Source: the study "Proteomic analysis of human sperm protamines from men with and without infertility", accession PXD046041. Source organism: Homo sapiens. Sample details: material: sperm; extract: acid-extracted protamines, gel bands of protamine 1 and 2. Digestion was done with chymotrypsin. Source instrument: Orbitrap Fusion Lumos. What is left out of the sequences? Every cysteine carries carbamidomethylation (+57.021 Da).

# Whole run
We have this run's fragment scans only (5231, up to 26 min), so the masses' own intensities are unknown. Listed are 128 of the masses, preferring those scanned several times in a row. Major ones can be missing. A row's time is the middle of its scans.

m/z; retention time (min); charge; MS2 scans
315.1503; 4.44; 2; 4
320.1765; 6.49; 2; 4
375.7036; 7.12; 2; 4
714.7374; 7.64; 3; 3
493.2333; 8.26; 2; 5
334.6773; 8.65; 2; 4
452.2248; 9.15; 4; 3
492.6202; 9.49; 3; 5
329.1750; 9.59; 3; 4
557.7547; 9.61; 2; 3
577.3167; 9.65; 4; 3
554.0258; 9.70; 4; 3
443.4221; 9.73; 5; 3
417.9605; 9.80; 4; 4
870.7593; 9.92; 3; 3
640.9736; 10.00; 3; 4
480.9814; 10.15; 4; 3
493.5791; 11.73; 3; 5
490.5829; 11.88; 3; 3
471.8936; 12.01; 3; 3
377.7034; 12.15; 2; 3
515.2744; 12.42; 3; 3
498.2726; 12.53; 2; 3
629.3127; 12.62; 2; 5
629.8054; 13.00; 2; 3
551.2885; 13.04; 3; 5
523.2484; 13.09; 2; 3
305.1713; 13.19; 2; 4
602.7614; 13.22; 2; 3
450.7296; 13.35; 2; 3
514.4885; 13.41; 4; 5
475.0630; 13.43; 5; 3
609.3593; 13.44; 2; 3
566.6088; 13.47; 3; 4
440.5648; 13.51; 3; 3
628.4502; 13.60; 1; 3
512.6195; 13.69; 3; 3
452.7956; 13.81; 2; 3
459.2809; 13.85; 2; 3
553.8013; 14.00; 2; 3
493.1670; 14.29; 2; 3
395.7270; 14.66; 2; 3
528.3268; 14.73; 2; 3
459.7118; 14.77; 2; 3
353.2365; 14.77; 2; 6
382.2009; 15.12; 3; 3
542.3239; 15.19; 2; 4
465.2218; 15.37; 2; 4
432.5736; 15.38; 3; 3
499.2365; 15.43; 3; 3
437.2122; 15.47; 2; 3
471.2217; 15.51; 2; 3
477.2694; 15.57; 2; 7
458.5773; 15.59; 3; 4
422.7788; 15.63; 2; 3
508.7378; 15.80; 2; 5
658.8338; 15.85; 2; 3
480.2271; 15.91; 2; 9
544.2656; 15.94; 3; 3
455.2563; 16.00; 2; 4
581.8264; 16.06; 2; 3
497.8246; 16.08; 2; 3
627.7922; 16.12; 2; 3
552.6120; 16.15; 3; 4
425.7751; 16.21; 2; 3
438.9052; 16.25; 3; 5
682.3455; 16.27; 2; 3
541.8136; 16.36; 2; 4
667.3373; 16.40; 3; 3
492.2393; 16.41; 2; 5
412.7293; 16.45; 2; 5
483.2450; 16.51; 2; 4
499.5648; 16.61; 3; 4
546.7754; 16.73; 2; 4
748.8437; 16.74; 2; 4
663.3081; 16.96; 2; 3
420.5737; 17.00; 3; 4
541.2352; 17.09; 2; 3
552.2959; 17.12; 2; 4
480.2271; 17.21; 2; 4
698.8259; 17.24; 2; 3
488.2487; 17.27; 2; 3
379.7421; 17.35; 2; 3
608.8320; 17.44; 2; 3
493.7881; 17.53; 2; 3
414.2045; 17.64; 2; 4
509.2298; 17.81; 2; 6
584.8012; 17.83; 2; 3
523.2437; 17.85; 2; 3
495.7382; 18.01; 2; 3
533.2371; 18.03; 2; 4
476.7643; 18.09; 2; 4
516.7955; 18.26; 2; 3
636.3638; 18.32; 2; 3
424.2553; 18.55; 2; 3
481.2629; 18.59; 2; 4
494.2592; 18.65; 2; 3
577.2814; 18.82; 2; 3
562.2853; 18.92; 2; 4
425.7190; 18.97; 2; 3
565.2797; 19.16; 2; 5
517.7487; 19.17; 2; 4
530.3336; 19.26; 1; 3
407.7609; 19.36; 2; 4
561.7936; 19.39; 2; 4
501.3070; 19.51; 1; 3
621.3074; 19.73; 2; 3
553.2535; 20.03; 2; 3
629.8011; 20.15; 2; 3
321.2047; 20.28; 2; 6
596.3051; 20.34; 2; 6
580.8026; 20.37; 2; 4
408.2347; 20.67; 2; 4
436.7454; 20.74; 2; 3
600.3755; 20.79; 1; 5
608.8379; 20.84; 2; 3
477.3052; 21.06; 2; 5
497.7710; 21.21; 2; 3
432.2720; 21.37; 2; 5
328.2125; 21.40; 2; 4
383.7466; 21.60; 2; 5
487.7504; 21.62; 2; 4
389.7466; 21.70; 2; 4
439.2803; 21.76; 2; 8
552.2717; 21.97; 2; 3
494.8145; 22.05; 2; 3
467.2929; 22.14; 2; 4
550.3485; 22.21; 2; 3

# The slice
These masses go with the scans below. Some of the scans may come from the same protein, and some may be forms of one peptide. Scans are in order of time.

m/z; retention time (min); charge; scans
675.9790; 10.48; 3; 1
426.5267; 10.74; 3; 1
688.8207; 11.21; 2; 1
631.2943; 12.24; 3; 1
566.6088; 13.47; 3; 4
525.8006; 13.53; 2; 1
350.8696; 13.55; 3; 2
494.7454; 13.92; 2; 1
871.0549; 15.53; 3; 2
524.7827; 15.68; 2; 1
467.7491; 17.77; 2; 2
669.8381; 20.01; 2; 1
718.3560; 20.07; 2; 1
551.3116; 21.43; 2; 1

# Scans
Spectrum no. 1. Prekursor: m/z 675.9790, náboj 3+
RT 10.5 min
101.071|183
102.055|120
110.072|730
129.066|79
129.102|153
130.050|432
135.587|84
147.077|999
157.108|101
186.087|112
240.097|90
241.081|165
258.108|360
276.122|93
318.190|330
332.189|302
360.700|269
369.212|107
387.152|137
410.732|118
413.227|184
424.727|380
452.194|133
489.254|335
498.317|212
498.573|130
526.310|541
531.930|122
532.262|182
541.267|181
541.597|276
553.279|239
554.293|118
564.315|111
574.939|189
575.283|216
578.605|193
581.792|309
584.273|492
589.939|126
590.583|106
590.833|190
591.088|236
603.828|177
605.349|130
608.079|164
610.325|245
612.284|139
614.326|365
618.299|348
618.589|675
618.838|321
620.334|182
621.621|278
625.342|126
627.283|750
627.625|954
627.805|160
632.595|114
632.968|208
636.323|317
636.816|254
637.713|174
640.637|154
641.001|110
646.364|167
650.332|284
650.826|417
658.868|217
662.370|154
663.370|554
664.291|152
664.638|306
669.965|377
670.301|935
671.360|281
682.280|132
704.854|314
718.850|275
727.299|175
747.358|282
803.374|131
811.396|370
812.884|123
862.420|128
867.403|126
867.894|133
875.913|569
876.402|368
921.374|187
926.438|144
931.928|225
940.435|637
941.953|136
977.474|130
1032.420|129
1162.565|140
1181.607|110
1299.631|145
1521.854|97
Likeliest peptide: RQQLHGQEQGHHGQEEQ [99%]
Protein: Protamine-2 (PRM2, P04554)
What each peak is:
Q immonium: 101.07
E immonium: 102.06
H immonium: 110.07
y1-H2O: 129.07
y1-NH3: 130.05
y1: 147.08
internal GQ: 186.09
y2-H2O: 258.11
y2: 276.12
b5²⁺: 332.19
b6²⁺: 360.70
y3-H2O: 387.15
b3: 413.23
b7²⁺: 424.73
y8-H2O²⁺: 452.19
b8²⁺: 489.25
a4: 498.32
b4: 526.31
b9²⁺: 553.28
b10²⁺: 581.79
b5: 663.37
precursor-NH3³⁺: 670.30
y12²⁺: 682.28
b12²⁺: 718.85
y6: 727.30
b13²⁺: 747.36
b14²⁺: 811.40
b15-NH3²⁺: 867.40
b15²⁺: 875.91
y8: 921.37
b16-NH3²⁺: 931.93
b16²⁺: 940.44
y9-NH3: 1032.42
b10: 1162.57
b11: 1299.63

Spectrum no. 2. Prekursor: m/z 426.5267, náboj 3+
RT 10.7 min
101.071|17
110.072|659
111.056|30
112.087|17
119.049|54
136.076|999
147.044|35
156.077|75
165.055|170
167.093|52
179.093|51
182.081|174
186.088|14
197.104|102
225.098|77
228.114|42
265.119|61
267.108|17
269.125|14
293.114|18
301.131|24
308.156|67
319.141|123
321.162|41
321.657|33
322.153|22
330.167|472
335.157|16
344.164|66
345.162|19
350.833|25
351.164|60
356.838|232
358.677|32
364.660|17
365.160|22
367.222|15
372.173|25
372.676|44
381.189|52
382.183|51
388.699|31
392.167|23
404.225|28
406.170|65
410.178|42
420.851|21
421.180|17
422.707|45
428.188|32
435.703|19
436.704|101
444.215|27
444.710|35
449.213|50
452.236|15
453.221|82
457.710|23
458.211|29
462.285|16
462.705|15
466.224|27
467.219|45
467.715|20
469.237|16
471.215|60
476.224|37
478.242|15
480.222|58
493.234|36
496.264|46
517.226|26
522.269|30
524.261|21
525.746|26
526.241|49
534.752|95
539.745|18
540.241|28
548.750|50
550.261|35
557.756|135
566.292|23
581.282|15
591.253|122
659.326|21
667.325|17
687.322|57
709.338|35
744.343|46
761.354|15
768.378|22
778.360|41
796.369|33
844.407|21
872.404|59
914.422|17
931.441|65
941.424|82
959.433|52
Likeliest peptide: YERTHGQSHY [99%]
Protein: Protamine-2 (PRM2, P04554)
What each peak is:
Q immonium: 101.07
H immonium: 110.07
R-NH3 immonium: 112.09
Y immonium: 136.08
y1: 182.08
internal GQ: 186.09
internal SH-CO: 197.10
internal SH: 225.10
a2: 265.12
b2: 293.11
y2-H2O: 301.13
y2: 319.14
b5-H2O²⁺: 335.16
b5²⁺: 344.16
y6²⁺: 364.66
y9³⁺: 372.17
b6²⁺: 372.68
y3: 406.17
internal HGQS: 410.18
precursor-NH3³⁺: 420.85
b7-NH3²⁺: 428.19
b7²⁺: 436.70
b3: 449.21
internal RTHG: 452.24
b8-H2O²⁺: 471.22
b8²⁺: 480.22
y8²⁺: 493.23
a4: 522.27
internal ERTH: 524.26
b9-H2O²⁺: 539.75
b9-NH3²⁺: 540.24
b9²⁺: 548.75
b4: 550.26
y9²⁺: 557.76
y5: 591.25
a5: 659.33
b5: 687.32
b6: 744.34
a7: 844.41
b7: 872.40
a8: 931.44
b8-H2O: 941.42
b8: 959.43

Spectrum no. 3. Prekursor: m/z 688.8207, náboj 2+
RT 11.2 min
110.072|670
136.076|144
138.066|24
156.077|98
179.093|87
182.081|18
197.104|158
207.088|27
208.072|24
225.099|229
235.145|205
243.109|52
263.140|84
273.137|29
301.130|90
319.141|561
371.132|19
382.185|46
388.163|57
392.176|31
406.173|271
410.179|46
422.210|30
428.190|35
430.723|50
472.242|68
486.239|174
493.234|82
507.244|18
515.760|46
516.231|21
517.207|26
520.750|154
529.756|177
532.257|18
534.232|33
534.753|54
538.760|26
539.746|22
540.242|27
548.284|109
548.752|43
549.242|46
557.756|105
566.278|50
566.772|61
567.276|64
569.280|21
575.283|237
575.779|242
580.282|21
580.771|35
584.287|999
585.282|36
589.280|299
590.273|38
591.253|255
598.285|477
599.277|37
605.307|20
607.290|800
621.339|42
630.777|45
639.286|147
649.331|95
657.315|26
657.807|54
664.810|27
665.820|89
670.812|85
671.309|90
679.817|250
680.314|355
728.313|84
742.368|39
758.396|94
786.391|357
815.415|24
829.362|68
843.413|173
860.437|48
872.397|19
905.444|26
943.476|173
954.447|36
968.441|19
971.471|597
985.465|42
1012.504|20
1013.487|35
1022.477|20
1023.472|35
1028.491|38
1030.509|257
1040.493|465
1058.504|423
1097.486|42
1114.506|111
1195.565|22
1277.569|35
Compared with scan 2, the neutral mass is about 99.07 Da heavier. Recurring here: that scan's y1, y2, y3, y5, y8²⁺ and y9²⁺. Shifted by that mass, divided by the ion's charge: scan 2's b3 to 548.28 (b4 here), b4 to 649.33 (b5 here), b5 to 786.39 (b6 here), b6 to 843.41 (b7 here), b6²⁺ to 422.21 (b7²⁺ here).
Likeliest peptide: VYERTHGQSHY [99%]
Protein: Protamine-2 (PRM2, P04554)
What each peak is:
H immonium: 110.07
Y immonium: 136.08
y1: 182.08
internal SH-CO: 197.10
internal SH-H2O: 207.09
internal SH: 225.10
a2: 235.15
b2: 263.14
y2-H2O: 301.13
y2: 319.14
y3-H2O: 388.16
y3: 406.17
internal HGQS: 410.18
b7²⁺: 422.21
b8²⁺: 486.24
y8²⁺: 493.23
y4-NH3: 517.21
b9-H2O²⁺: 520.75
b9²⁺: 529.76
y4: 534.23
b4: 548.28
y9-H2O²⁺: 548.75
y9-NH3²⁺: 549.24
y9²⁺: 557.76
b10-H2O²⁺: 589.28
y5: 591.25
b10²⁺: 598.29
a5: 621.34
y10-NH3²⁺: 630.78
y10²⁺: 639.29
b5: 649.33
precursor-H2O²⁺: 679.82
precursor-NH3²⁺: 680.31
y6: 728.31
a6: 758.40
b6: 786.39
a7: 815.42
y7: 829.36
b7: 843.41
a8: 943.48
b8-NH3: 954.45
y8-NH3: 968.44
b8: 971.47
y8: 985.47
a9: 1030.51
b9-H2O: 1040.49
b9: 1058.50
y9-NH3: 1097.49
y9: 1114.51
b10: 1195.57
y10: 1277.57

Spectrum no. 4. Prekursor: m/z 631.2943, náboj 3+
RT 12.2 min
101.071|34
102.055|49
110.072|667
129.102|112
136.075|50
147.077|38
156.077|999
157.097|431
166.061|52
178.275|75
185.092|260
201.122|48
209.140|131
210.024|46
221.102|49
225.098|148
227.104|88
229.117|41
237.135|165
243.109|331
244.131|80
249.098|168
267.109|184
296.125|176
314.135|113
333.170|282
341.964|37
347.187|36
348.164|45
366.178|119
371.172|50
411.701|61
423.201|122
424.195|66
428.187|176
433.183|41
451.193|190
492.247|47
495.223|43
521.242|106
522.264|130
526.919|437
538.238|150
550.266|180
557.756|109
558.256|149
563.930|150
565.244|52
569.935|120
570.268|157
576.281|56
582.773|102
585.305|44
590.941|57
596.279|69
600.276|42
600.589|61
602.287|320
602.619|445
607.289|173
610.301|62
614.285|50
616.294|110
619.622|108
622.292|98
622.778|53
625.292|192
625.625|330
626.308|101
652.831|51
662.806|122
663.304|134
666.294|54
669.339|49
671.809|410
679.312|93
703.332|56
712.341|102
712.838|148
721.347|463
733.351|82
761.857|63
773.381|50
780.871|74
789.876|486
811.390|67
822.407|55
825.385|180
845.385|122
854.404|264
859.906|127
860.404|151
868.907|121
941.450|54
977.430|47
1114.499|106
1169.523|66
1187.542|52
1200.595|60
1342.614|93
Likeliest peptide: SPEHVEVYERTHGQSH [99%]
Protein: Protamine-2 (PRM2, P04554)
What each peak is:
Q immonium: 101.07
E immonium: 102.06
H immonium: 110.07
Y immonium: 136.08
y1: 156.08
a2: 157.10
b2: 185.09
internal VE-CO: 201.12
internal HV-CO: 209.14
y2-H2O: 225.10
internal PE: 227.10
internal VE: 229.12
internal HV: 237.14
y2: 243.11
internal EH-H2O: 249.10
internal EH: 267.11
b3-H2O: 296.13
b3: 314.14
internal EHV-H2O: 348.16
internal EHV: 366.18
y3: 371.17
y7²⁺: 411.70
a4: 423.20
internal THGQ: 424.20
y4: 428.19
b4-H2O: 433.18
b4: 451.19
internal EHVE: 495.22
a5: 522.26
y13³⁺: 526.92
b5: 550.27
y9²⁺: 557.76
y9²⁺ M+1: 558.26
y5: 565.24
y14³⁺: 569.94
y14³⁺ M+1: 570.27
y15³⁺: 602.29
y15³⁺ M+1: 602.62
y10²⁺: 607.29
precursor-H2O³⁺: 625.29
precursor-NH3³⁺: 625.63
y11-H2O²⁺: 662.81
y11-NH3²⁺: 663.30
y6: 666.29
y11²⁺: 671.81
b6: 679.31
y12-H2O²⁺: 712.34
y12-NH3²⁺: 712.84
y12²⁺: 721.35
y13-H2O²⁺: 780.87
y13²⁺: 789.88
y7: 822.41
b14²⁺: 825.39
y14-H2O²⁺: 845.39
y14²⁺: 854.40
b15-H2O²⁺: 859.91
b15-NH3²⁺: 860.40
b15²⁺: 868.91
b8: 941.45
y9: 1114.50
y11: 1342.61

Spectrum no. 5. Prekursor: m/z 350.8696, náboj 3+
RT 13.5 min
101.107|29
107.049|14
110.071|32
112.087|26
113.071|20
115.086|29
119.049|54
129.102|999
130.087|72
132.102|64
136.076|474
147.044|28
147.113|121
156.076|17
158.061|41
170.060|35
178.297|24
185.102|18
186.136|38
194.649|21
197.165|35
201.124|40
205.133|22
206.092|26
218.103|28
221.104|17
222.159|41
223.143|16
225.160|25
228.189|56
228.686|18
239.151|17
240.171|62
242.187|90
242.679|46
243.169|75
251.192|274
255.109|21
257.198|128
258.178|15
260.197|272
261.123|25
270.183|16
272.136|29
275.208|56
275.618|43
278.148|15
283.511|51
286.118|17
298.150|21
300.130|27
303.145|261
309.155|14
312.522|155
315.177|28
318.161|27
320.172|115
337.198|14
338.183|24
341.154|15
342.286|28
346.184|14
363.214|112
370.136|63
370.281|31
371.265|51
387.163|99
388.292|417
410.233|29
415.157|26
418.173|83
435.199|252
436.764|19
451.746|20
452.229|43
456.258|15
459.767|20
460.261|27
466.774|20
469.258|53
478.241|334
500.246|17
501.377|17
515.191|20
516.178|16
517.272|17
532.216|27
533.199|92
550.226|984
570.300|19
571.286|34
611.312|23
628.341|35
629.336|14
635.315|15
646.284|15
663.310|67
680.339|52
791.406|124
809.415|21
Likeliest peptide: YRDDLKKL [99%]
Protein: Protein S100-A8 (S100A8, P05109)
What each peak is:
K immonium: 101.11
R-NH3 immonium: 112.09
y1: 132.10
Y immonium: 136.08
y3-NH3²⁺: 186.14
y3²⁺: 194.65
b3²⁺: 218.10
y2-H2O: 242.19
y4-NH3²⁺: 242.68
y2-NH3: 243.17
y4²⁺: 251.19
internal KK: 257.20
y2: 260.20
internal RD: 272.14
b4²⁺: 275.62
b2-NH3: 303.15
b2: 320.17
y3-H2O: 370.28
y3-NH3: 371.27
internal RDD: 387.16
y3: 388.29
b3-NH3: 418.17
b3: 435.20
internal RDDL: 500.25
y4: 501.38
b4-H2O: 532.22
b4-NH3: 533.20
b4: 550.23
a5: 635.32
b5-NH3: 646.28
b5: 663.31
b6: 791.41

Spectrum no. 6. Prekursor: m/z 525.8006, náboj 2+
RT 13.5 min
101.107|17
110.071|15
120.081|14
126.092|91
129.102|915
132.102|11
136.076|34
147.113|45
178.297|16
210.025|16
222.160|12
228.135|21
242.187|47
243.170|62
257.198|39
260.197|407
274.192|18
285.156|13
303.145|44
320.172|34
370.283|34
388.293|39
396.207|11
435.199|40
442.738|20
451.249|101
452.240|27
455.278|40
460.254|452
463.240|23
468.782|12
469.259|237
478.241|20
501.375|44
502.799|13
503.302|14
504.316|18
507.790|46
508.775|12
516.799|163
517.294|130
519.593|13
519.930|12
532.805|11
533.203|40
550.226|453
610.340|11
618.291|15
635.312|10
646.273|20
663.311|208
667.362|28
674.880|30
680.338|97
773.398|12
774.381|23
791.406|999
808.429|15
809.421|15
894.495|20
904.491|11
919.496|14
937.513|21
The same neutral mass as scan 5, in a different charge state and at about the same time. Recurring here: that scan's b3, b4, b5, b6, y1, y2, y3 and y4.
Likeliest peptide: YRDDLKKL [99%]
Protein: Protein S100-A8 (S100A8, P05109)
What each peak is:
K immonium: 101.11
y1: 132.10
Y immonium: 136.08
y2-H2O: 242.19
y2-NH3: 243.17
internal KK: 257.20
y2: 260.20
b2-NH3: 303.15
b2: 320.17
y3-H2O: 370.28
y3: 388.29
b6²⁺: 396.21
b3: 435.20
b7-H2O²⁺: 451.25
b7²⁺: 460.25
y4: 501.38
precursor-H2O²⁺: 516.80
b4-NH3: 533.20
b4: 550.23
a5: 635.31
b5: 663.31
b6-H2O: 773.40
b6-NH3: 774.38
b6: 791.41
b7: 919.50

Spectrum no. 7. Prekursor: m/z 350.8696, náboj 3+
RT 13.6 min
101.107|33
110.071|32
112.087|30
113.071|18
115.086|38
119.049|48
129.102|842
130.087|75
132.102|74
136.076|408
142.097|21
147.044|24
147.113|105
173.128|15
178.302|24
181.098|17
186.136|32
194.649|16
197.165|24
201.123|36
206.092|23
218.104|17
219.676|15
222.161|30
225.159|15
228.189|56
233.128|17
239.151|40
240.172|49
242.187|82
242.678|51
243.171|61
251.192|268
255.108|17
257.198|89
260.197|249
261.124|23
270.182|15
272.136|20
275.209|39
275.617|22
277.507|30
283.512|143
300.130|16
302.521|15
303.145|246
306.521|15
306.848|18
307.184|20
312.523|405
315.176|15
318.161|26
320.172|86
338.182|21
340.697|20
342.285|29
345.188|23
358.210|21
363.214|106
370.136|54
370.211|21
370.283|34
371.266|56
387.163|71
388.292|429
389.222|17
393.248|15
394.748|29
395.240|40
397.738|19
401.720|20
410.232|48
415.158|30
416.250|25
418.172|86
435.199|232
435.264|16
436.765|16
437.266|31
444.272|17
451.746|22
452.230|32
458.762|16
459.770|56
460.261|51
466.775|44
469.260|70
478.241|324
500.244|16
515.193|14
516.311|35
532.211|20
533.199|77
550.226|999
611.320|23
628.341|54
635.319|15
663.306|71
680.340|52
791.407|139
Same precursor as scan 5 and at about the same time. Recurring here: scan 5's b4²⁺, b5, b6, y1, y2, y3, y3²⁺ and y4²⁺.
Likeliest peptide: YRDDLKKL [99%]
Protein: Protein S100-A8 (S100A8, P05109)
What each peak is:
K immonium: 101.11
R-NH3 immonium: 112.09
y1: 132.10
Y immonium: 136.08
y3-NH3²⁺: 186.14
y3²⁺: 194.65
b3²⁺: 218.10
y2-H2O: 242.19
y4-NH3²⁺: 242.68
y2-NH3: 243.17
y4²⁺: 251.19
internal KK: 257.20
y2: 260.20
internal RD: 272.14
b4²⁺: 275.62
b2-NH3: 303.15
b2: 320.17
y3-H2O: 370.28
y3-NH3: 371.27
internal RDD: 387.16
y3: 388.29
b3-NH3: 418.17
b3: 435.20
y7-H2O²⁺: 435.26
y7²⁺: 444.27
internal RDDL: 500.24
b4-H2O: 532.21
b4-NH3: 533.20
b4: 550.23
a5: 635.32
b5: 663.31
b6: 791.41

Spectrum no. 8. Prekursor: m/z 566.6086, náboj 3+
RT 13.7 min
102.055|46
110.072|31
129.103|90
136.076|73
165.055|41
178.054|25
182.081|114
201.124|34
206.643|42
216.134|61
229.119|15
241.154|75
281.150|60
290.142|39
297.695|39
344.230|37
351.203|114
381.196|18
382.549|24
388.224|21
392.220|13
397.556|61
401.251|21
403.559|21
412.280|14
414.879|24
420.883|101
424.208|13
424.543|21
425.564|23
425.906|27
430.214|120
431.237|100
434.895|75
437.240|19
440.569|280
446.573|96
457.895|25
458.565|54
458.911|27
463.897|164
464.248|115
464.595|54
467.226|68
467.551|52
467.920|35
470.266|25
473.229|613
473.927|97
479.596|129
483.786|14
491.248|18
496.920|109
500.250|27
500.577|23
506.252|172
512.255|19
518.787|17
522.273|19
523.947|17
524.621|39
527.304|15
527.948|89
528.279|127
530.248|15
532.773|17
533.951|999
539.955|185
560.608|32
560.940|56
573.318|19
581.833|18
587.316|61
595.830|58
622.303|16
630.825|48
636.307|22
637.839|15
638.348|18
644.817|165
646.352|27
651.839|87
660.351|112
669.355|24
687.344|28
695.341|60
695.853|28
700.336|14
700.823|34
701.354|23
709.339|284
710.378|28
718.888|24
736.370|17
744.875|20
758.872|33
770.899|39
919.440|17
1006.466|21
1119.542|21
Likeliest peptide: RVRS[+79.9663]LSERSHEVY [99%]
Protein: Protamine-2 (PRM2, P04554)
What each peak is:
E immonium: 102.06
H immonium: 110.07
Y immonium: 136.08
y1: 182.08
b3²⁺: 206.64
b4-H3PO4²⁺: 241.15
y2: 281.15
b4²⁺: 290.14
b5-H3PO4²⁺: 297.70
b6-H2O²⁺: 381.20
b3: 412.28
b8-H3PO4²⁺: 483.79
b9-H3PO4²⁺: 527.30
b8²⁺: 532.77
precursor-H3PO4³⁺: 533.95
precursor-H2O³⁺: 560.61
precursor-NH3³⁺: 560.94
b10-H3PO4²⁺: 595.83
b10-NH3²⁺: 636.31
b10²⁺: 644.82
b11-H3PO4²⁺: 660.35
b11-H2O²⁺: 700.34
b11-NH3²⁺: 700.82
b11²⁺: 709.34
b12²⁺: 758.87
y8: 1006.47
y9: 1119.54

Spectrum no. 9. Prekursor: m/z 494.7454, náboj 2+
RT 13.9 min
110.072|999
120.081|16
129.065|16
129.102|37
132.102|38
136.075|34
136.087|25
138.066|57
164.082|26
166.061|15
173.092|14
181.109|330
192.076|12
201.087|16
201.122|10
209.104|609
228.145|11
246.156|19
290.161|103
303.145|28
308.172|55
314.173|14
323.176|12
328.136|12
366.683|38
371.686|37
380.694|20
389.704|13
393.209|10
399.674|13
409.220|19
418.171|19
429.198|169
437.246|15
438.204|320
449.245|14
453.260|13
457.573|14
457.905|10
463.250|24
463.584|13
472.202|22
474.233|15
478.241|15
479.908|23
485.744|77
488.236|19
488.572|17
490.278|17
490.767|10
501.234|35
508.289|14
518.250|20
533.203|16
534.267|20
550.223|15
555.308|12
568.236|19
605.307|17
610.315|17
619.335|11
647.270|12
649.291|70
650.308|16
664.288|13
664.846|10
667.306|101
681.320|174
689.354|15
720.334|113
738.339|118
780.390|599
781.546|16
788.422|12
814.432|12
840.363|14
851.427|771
Likeliest peptide: HAVYRDDL [99%]
Protein: Protein S100-A8 (S100A8, P05109)
What each peak is:
H immonium: 110.07
y1: 132.10
Y immonium: 136.08
a2: 181.11
b2: 209.10
b3-H2O: 290.16
b3: 308.17
b5²⁺: 314.17
b6²⁺: 371.69
b7²⁺: 429.20
precursor-H2O²⁺: 485.74
internal AVYR: 490.28
y4-NH3: 501.23
internal VYRD: 534.27
internal YRDD: 550.22
b5-NH3: 610.32
y5-NH3: 664.29
y5: 681.32
y6: 780.39
b7-NH3: 840.36
y7: 851.43

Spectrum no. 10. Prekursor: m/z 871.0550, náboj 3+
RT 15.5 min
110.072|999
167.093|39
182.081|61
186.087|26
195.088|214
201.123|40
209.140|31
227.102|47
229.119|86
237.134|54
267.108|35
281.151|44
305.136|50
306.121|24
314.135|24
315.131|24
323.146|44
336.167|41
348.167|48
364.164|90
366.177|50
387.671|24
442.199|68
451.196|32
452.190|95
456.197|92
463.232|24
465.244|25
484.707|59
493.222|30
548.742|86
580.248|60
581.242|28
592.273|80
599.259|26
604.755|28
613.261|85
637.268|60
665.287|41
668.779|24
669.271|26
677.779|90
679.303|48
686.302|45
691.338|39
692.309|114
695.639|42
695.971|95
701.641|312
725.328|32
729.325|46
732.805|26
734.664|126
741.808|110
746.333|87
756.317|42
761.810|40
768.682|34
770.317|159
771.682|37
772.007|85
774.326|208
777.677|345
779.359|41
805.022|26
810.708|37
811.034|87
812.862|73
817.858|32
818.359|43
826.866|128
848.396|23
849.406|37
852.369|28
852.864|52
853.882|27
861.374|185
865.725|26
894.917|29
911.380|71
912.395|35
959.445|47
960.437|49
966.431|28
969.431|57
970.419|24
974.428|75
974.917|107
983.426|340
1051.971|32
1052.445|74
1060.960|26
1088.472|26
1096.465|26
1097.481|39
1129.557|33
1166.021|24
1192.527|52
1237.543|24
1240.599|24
Likeliest peptide: HGQEQGHHGQEEQGLSPEHVEVY [99%]
Protein: Protamine-2 (PRM2, P04554)
What each peak is:
H immonium: 110.07
a2: 167.09
y1: 182.08
internal GQ: 186.09
b2: 195.09
internal LS: 201.12
internal HV-CO: 209.14
internal PE: 227.10
internal VE: 229.12
internal HV: 237.13
internal EH: 267.11
y2: 281.15
b3-H2O: 305.14
b3-NH3: 306.12
internal SPE: 314.14
internal GQE: 315.13
b3: 323.15
internal EHV-H2O: 348.17
internal PEH: 364.16
internal EHV: 366.18
b7²⁺: 387.67
internal SPEH: 451.20
b4: 452.19
b8²⁺: 456.20
internal PEHV: 463.23
internal HVEV: 465.24
b9²⁺: 484.71
b10²⁺: 548.74
b5: 580.25
internal PEHVE: 592.27
b11-NH3²⁺: 604.76
b11²⁺: 613.26
b6: 637.27
b12-H2O²⁺: 668.78
b12-NH3²⁺: 669.27
b12²⁺: 677.78
internal PEHVEV: 691.34
b13-H2O²⁺: 732.81
b13²⁺: 741.81
a7: 746.33
b7-H2O: 756.32
b14-NH3²⁺: 761.81
b14²⁺: 770.32
b7: 774.33
b15-H2O²⁺: 817.86
b15-NH3²⁺: 818.36
b15²⁺: 826.87
b16-H2O²⁺: 861.37
b8: 911.38
y8: 959.45
b18-H2O²⁺: 974.43
b18-NH3²⁺: 974.92
b18²⁺: 983.43
b19²⁺: 1051.97
b10: 1096.47
y10: 1129.56
b21²⁺: 1166.02
y22²⁺: 1237.54
y11-NH3: 1240.60

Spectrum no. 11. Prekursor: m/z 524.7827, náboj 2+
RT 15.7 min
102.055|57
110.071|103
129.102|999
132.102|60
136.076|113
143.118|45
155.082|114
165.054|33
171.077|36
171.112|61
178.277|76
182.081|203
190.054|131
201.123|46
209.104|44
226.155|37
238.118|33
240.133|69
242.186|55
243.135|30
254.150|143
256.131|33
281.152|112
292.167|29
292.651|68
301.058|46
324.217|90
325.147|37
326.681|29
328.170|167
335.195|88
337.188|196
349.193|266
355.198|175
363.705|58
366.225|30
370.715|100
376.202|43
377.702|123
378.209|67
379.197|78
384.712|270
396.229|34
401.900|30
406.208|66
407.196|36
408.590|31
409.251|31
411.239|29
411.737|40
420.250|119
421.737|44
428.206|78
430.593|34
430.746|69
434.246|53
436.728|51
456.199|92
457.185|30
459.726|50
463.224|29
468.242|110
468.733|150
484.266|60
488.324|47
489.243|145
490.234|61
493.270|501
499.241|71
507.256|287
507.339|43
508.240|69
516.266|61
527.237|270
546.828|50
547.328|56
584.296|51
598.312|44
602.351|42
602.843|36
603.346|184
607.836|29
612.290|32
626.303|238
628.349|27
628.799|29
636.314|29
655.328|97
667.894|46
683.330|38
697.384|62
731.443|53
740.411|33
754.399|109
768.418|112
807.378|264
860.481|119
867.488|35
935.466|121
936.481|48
Likeliest peptide: IKGNFHAVY [95%]
Protein: Protein S100-A8 (S100A8, P05109)
What each peak is:
H immonium: 110.07
Y immonium: 136.08
y1: 182.08
b2: 242.19
y2: 281.15
b6²⁺: 349.19
b7-NH3²⁺: 376.20
b7²⁺: 384.71
b4-NH3: 396.23
b8²⁺: 434.25
internal GNFH: 456.20
y8-NH3²⁺: 459.73
y8²⁺: 468.24
y4: 489.24
precursor-NH3²⁺: 516.27
y5: 636.31
b6: 697.38
b7: 768.42
y7: 807.38
b8: 867.49
y8: 935.47

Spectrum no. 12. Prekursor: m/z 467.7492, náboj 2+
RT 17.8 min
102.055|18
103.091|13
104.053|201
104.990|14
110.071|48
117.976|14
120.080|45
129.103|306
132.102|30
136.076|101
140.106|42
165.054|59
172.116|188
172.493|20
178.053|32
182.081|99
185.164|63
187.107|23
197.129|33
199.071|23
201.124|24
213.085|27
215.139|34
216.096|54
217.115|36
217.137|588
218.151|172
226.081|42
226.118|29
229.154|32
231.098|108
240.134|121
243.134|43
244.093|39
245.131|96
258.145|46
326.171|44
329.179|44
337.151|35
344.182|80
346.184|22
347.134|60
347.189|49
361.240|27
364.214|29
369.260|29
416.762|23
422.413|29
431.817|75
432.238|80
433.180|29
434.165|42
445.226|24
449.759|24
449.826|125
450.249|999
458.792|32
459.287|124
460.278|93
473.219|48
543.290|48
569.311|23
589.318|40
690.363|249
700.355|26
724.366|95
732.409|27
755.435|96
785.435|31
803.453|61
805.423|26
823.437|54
Likeliest peptide: MLTELEKA [99%]
Protein: Protein S100-A8 (S100A8, P05109)
What each peak is:
E immonium: 102.06
M immonium: 104.05
y2-NH3: 201.12
a2: 217.14
y2: 218.15
b2: 245.13
internal LTE-H2O: 326.17
y3-H2O: 329.18
internal LTE: 344.18
b3: 346.18
y3: 347.19
y4: 460.28
y5: 589.32
y6: 690.36
y7-H2O: 785.44
y7: 803.45

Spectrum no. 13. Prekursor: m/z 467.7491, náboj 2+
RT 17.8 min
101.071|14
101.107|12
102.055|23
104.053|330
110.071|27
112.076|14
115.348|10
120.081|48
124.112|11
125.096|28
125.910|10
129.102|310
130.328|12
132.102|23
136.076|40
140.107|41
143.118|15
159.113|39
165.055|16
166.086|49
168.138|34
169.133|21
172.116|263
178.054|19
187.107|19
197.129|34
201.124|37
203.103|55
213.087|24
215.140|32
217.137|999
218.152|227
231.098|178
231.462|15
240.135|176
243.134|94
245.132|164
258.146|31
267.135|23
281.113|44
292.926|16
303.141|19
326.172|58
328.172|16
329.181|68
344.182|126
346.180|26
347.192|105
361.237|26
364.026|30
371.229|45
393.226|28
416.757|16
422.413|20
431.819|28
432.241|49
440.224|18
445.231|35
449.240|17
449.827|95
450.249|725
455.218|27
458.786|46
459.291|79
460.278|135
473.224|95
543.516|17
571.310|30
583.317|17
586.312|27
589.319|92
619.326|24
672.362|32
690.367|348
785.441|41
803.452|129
Same precursor as scan 12 and at about the same time. The peaks in common include that scan's b2, b3, y2, y3, y4, y5, y6 and y7.
Likeliest peptide: MLTELEKA [99%]
Protein: Protein S100-A8 (S100A8, P05109)
What each peak is:
K immonium: 101.11
E immonium: 102.06
M immonium: 104.05
internal LT-H2O: 197.13
y2-NH3: 201.12
internal TE-CO: 203.10
internal TE-H2O: 213.09
internal LT: 215.14
a2: 217.14
y2: 218.15
internal TE: 231.10
internal EK-H2O: 240.14
internal EL: 243.13
b2: 245.13
internal EK: 258.15
internal LTE-H2O: 326.17
b3-H2O: 328.17
y3-H2O: 329.18
internal LTE: 344.18
b3: 346.18
y3: 347.19
internal LEK: 371.23
y7-H2O²⁺: 393.23
y4: 460.28
internal TELE: 473.22
y5-H2O: 571.31
y5: 589.32
y6-H2O: 672.36
y6: 690.37
y7-H2O: 785.44
y7: 803.45

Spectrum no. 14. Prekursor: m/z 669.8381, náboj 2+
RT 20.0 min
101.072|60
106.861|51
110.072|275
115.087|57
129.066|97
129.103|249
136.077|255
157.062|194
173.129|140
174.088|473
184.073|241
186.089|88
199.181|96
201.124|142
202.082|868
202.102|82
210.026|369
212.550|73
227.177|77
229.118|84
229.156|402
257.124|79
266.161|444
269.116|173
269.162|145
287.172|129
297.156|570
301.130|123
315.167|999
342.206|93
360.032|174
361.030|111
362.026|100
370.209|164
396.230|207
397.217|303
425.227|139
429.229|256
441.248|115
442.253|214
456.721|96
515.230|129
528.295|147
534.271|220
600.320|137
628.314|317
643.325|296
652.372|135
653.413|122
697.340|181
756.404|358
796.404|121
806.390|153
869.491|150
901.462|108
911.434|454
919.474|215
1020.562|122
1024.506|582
Likeliest peptide: NSIIDVYHKYS [99%]
Protein: Protein S100-A8 (S100A8, P05109)
What each peak is:
H immonium: 110.07
Y immonium: 136.08
internal SI-CO: 173.13
a2: 174.09
b2-H2O: 184.07
internal II-CO: 199.18
internal SI: 201.12
b2: 202.08
internal II: 227.18
internal ID: 229.12
internal HK: 266.16
y2: 269.12
a3: 287.17
b3-H2O: 297.16
internal YH: 301.13
b3: 315.17
internal IID: 342.21
y3: 397.22
internal YHK: 429.23
internal DVYH: 515.23
internal VYHK: 528.30
y4: 534.27
y5: 697.34
y6: 796.40
y7: 911.43
y8: 1024.51

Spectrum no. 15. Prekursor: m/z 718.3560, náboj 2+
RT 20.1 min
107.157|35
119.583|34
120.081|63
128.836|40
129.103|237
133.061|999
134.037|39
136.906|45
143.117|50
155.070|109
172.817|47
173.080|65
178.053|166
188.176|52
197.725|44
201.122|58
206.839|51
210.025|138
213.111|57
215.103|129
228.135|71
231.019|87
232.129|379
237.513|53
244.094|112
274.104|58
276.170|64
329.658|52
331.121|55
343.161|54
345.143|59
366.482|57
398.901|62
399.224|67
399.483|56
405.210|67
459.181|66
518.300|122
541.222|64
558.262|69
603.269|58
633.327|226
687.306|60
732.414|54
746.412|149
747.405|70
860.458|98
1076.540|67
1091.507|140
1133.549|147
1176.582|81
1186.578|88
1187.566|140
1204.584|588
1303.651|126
Likeliest peptide: FKELDINTDGAVN [98%]
Protein: Protein S100-A8 (S100A8, P05109)
What each peak is:
F immonium: 120.08
y1: 133.06
y2-NH3: 215.10
internal IN: 228.14
y2: 232.13
internal DGA: 244.09
internal TDG: 274.10
b2: 276.17
y4-NH3: 343.16
internal TDGA: 345.14
b3: 405.21
b4: 518.30
y6-H2O: 558.26
b5: 633.33
b6: 746.41
b7: 860.46
b9: 1076.54
b10: 1133.55
b11-H2O: 1186.58
b11-NH3: 1187.57
b11: 1204.58
b12: 1303.65

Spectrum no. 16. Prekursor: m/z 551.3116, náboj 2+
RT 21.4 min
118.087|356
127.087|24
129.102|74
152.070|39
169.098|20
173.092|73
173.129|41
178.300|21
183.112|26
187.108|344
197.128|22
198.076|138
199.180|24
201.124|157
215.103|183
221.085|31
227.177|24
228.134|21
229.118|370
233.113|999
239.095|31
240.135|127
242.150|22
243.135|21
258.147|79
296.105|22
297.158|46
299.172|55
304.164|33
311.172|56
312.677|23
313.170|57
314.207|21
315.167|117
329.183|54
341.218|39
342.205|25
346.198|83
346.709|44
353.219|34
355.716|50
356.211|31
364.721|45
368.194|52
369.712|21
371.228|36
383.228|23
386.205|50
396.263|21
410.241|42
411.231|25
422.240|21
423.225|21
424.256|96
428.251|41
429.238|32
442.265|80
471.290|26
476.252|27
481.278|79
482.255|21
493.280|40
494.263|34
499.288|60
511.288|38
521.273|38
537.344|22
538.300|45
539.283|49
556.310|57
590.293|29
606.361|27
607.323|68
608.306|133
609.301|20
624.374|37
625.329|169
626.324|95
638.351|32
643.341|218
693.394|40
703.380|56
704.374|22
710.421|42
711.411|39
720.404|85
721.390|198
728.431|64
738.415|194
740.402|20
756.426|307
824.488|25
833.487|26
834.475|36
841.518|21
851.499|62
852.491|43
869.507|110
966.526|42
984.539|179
Likeliest peptide: EKALNSIIDV [99%]
Protein: Protein S100-A8 (S100A8, P05109)
What each peak is:
y1: 118.09
internal SI-CO: 173.13
internal SI-H2O: 183.11
internal II-CO: 199.18
internal SI: 201.12
y2-H2O: 215.10
internal II: 227.18
internal LN: 228.13
internal ID: 229.12
y2: 233.11
b2-H2O: 240.14
b2: 258.15
internal LNS-H2O: 297.16
internal ALN: 299.17
b3-H2O: 311.17
b6-H2O²⁺: 313.17
internal SII: 314.21
internal LNS: 315.17
b3: 329.18
internal IID: 342.21
y3: 346.20
b7-H2O²⁺: 369.71
internal ALNS: 386.21
b4-H2O: 424.26
internal LNSI: 428.25
internal SIID: 429.24
b4: 442.27
b5-H2O: 538.30
b5-NH3: 539.28
b5: 556.31
b6-H2O: 625.33
b6: 643.34
a7: 728.43
b7-H2O: 738.42
b7: 756.43
a8: 841.52
b8-H2O: 851.50
b8-NH3: 852.49
b8: 869.51
b9-H2O: 966.53
b9: 984.54

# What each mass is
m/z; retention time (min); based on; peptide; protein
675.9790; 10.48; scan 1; RQQLHGQEQGHHGQEEQ; PRM2
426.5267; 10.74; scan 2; YERTHGQSHY; PRM2
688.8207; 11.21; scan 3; VYERTHGQSHY; PRM2
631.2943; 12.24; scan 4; SPEHVEVYERTHGQSH; PRM2
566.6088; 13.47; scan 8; RVRS[+79.9663]LSERSHEVY; PRM2
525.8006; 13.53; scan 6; YRDDLKKL; S100A8
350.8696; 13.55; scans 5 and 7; YRDDLKKL; S100A8
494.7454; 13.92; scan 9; HAVYRDDL; S100A8
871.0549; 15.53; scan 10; HGQEQGHHGQEEQGLSPEHVEVY; PRM2
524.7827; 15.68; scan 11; IKGNFHAVY; S100A8
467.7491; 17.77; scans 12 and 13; MLTELEKA; S100A8
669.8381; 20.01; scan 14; NSIIDVYHKYS; S100A8
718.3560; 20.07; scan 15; FKELDINTDGAVN; S100A8
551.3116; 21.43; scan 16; EKALNSIIDV; S100A8

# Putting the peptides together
- Scans 1, 2, 3, 4, 8 and 10: 6 peptides of Protamine-2 (PRM2, P04554). These scans cover residues 5-53 of its 102 residues.
- Scans 5, 6, 7, 9, 11, 12, 13, 14, 15 and 16: 7 peptides of Protein S100-A8 (S100A8, P05109). These scans cover residues 1-20, 22-37 and 55-67 of its 93 residues.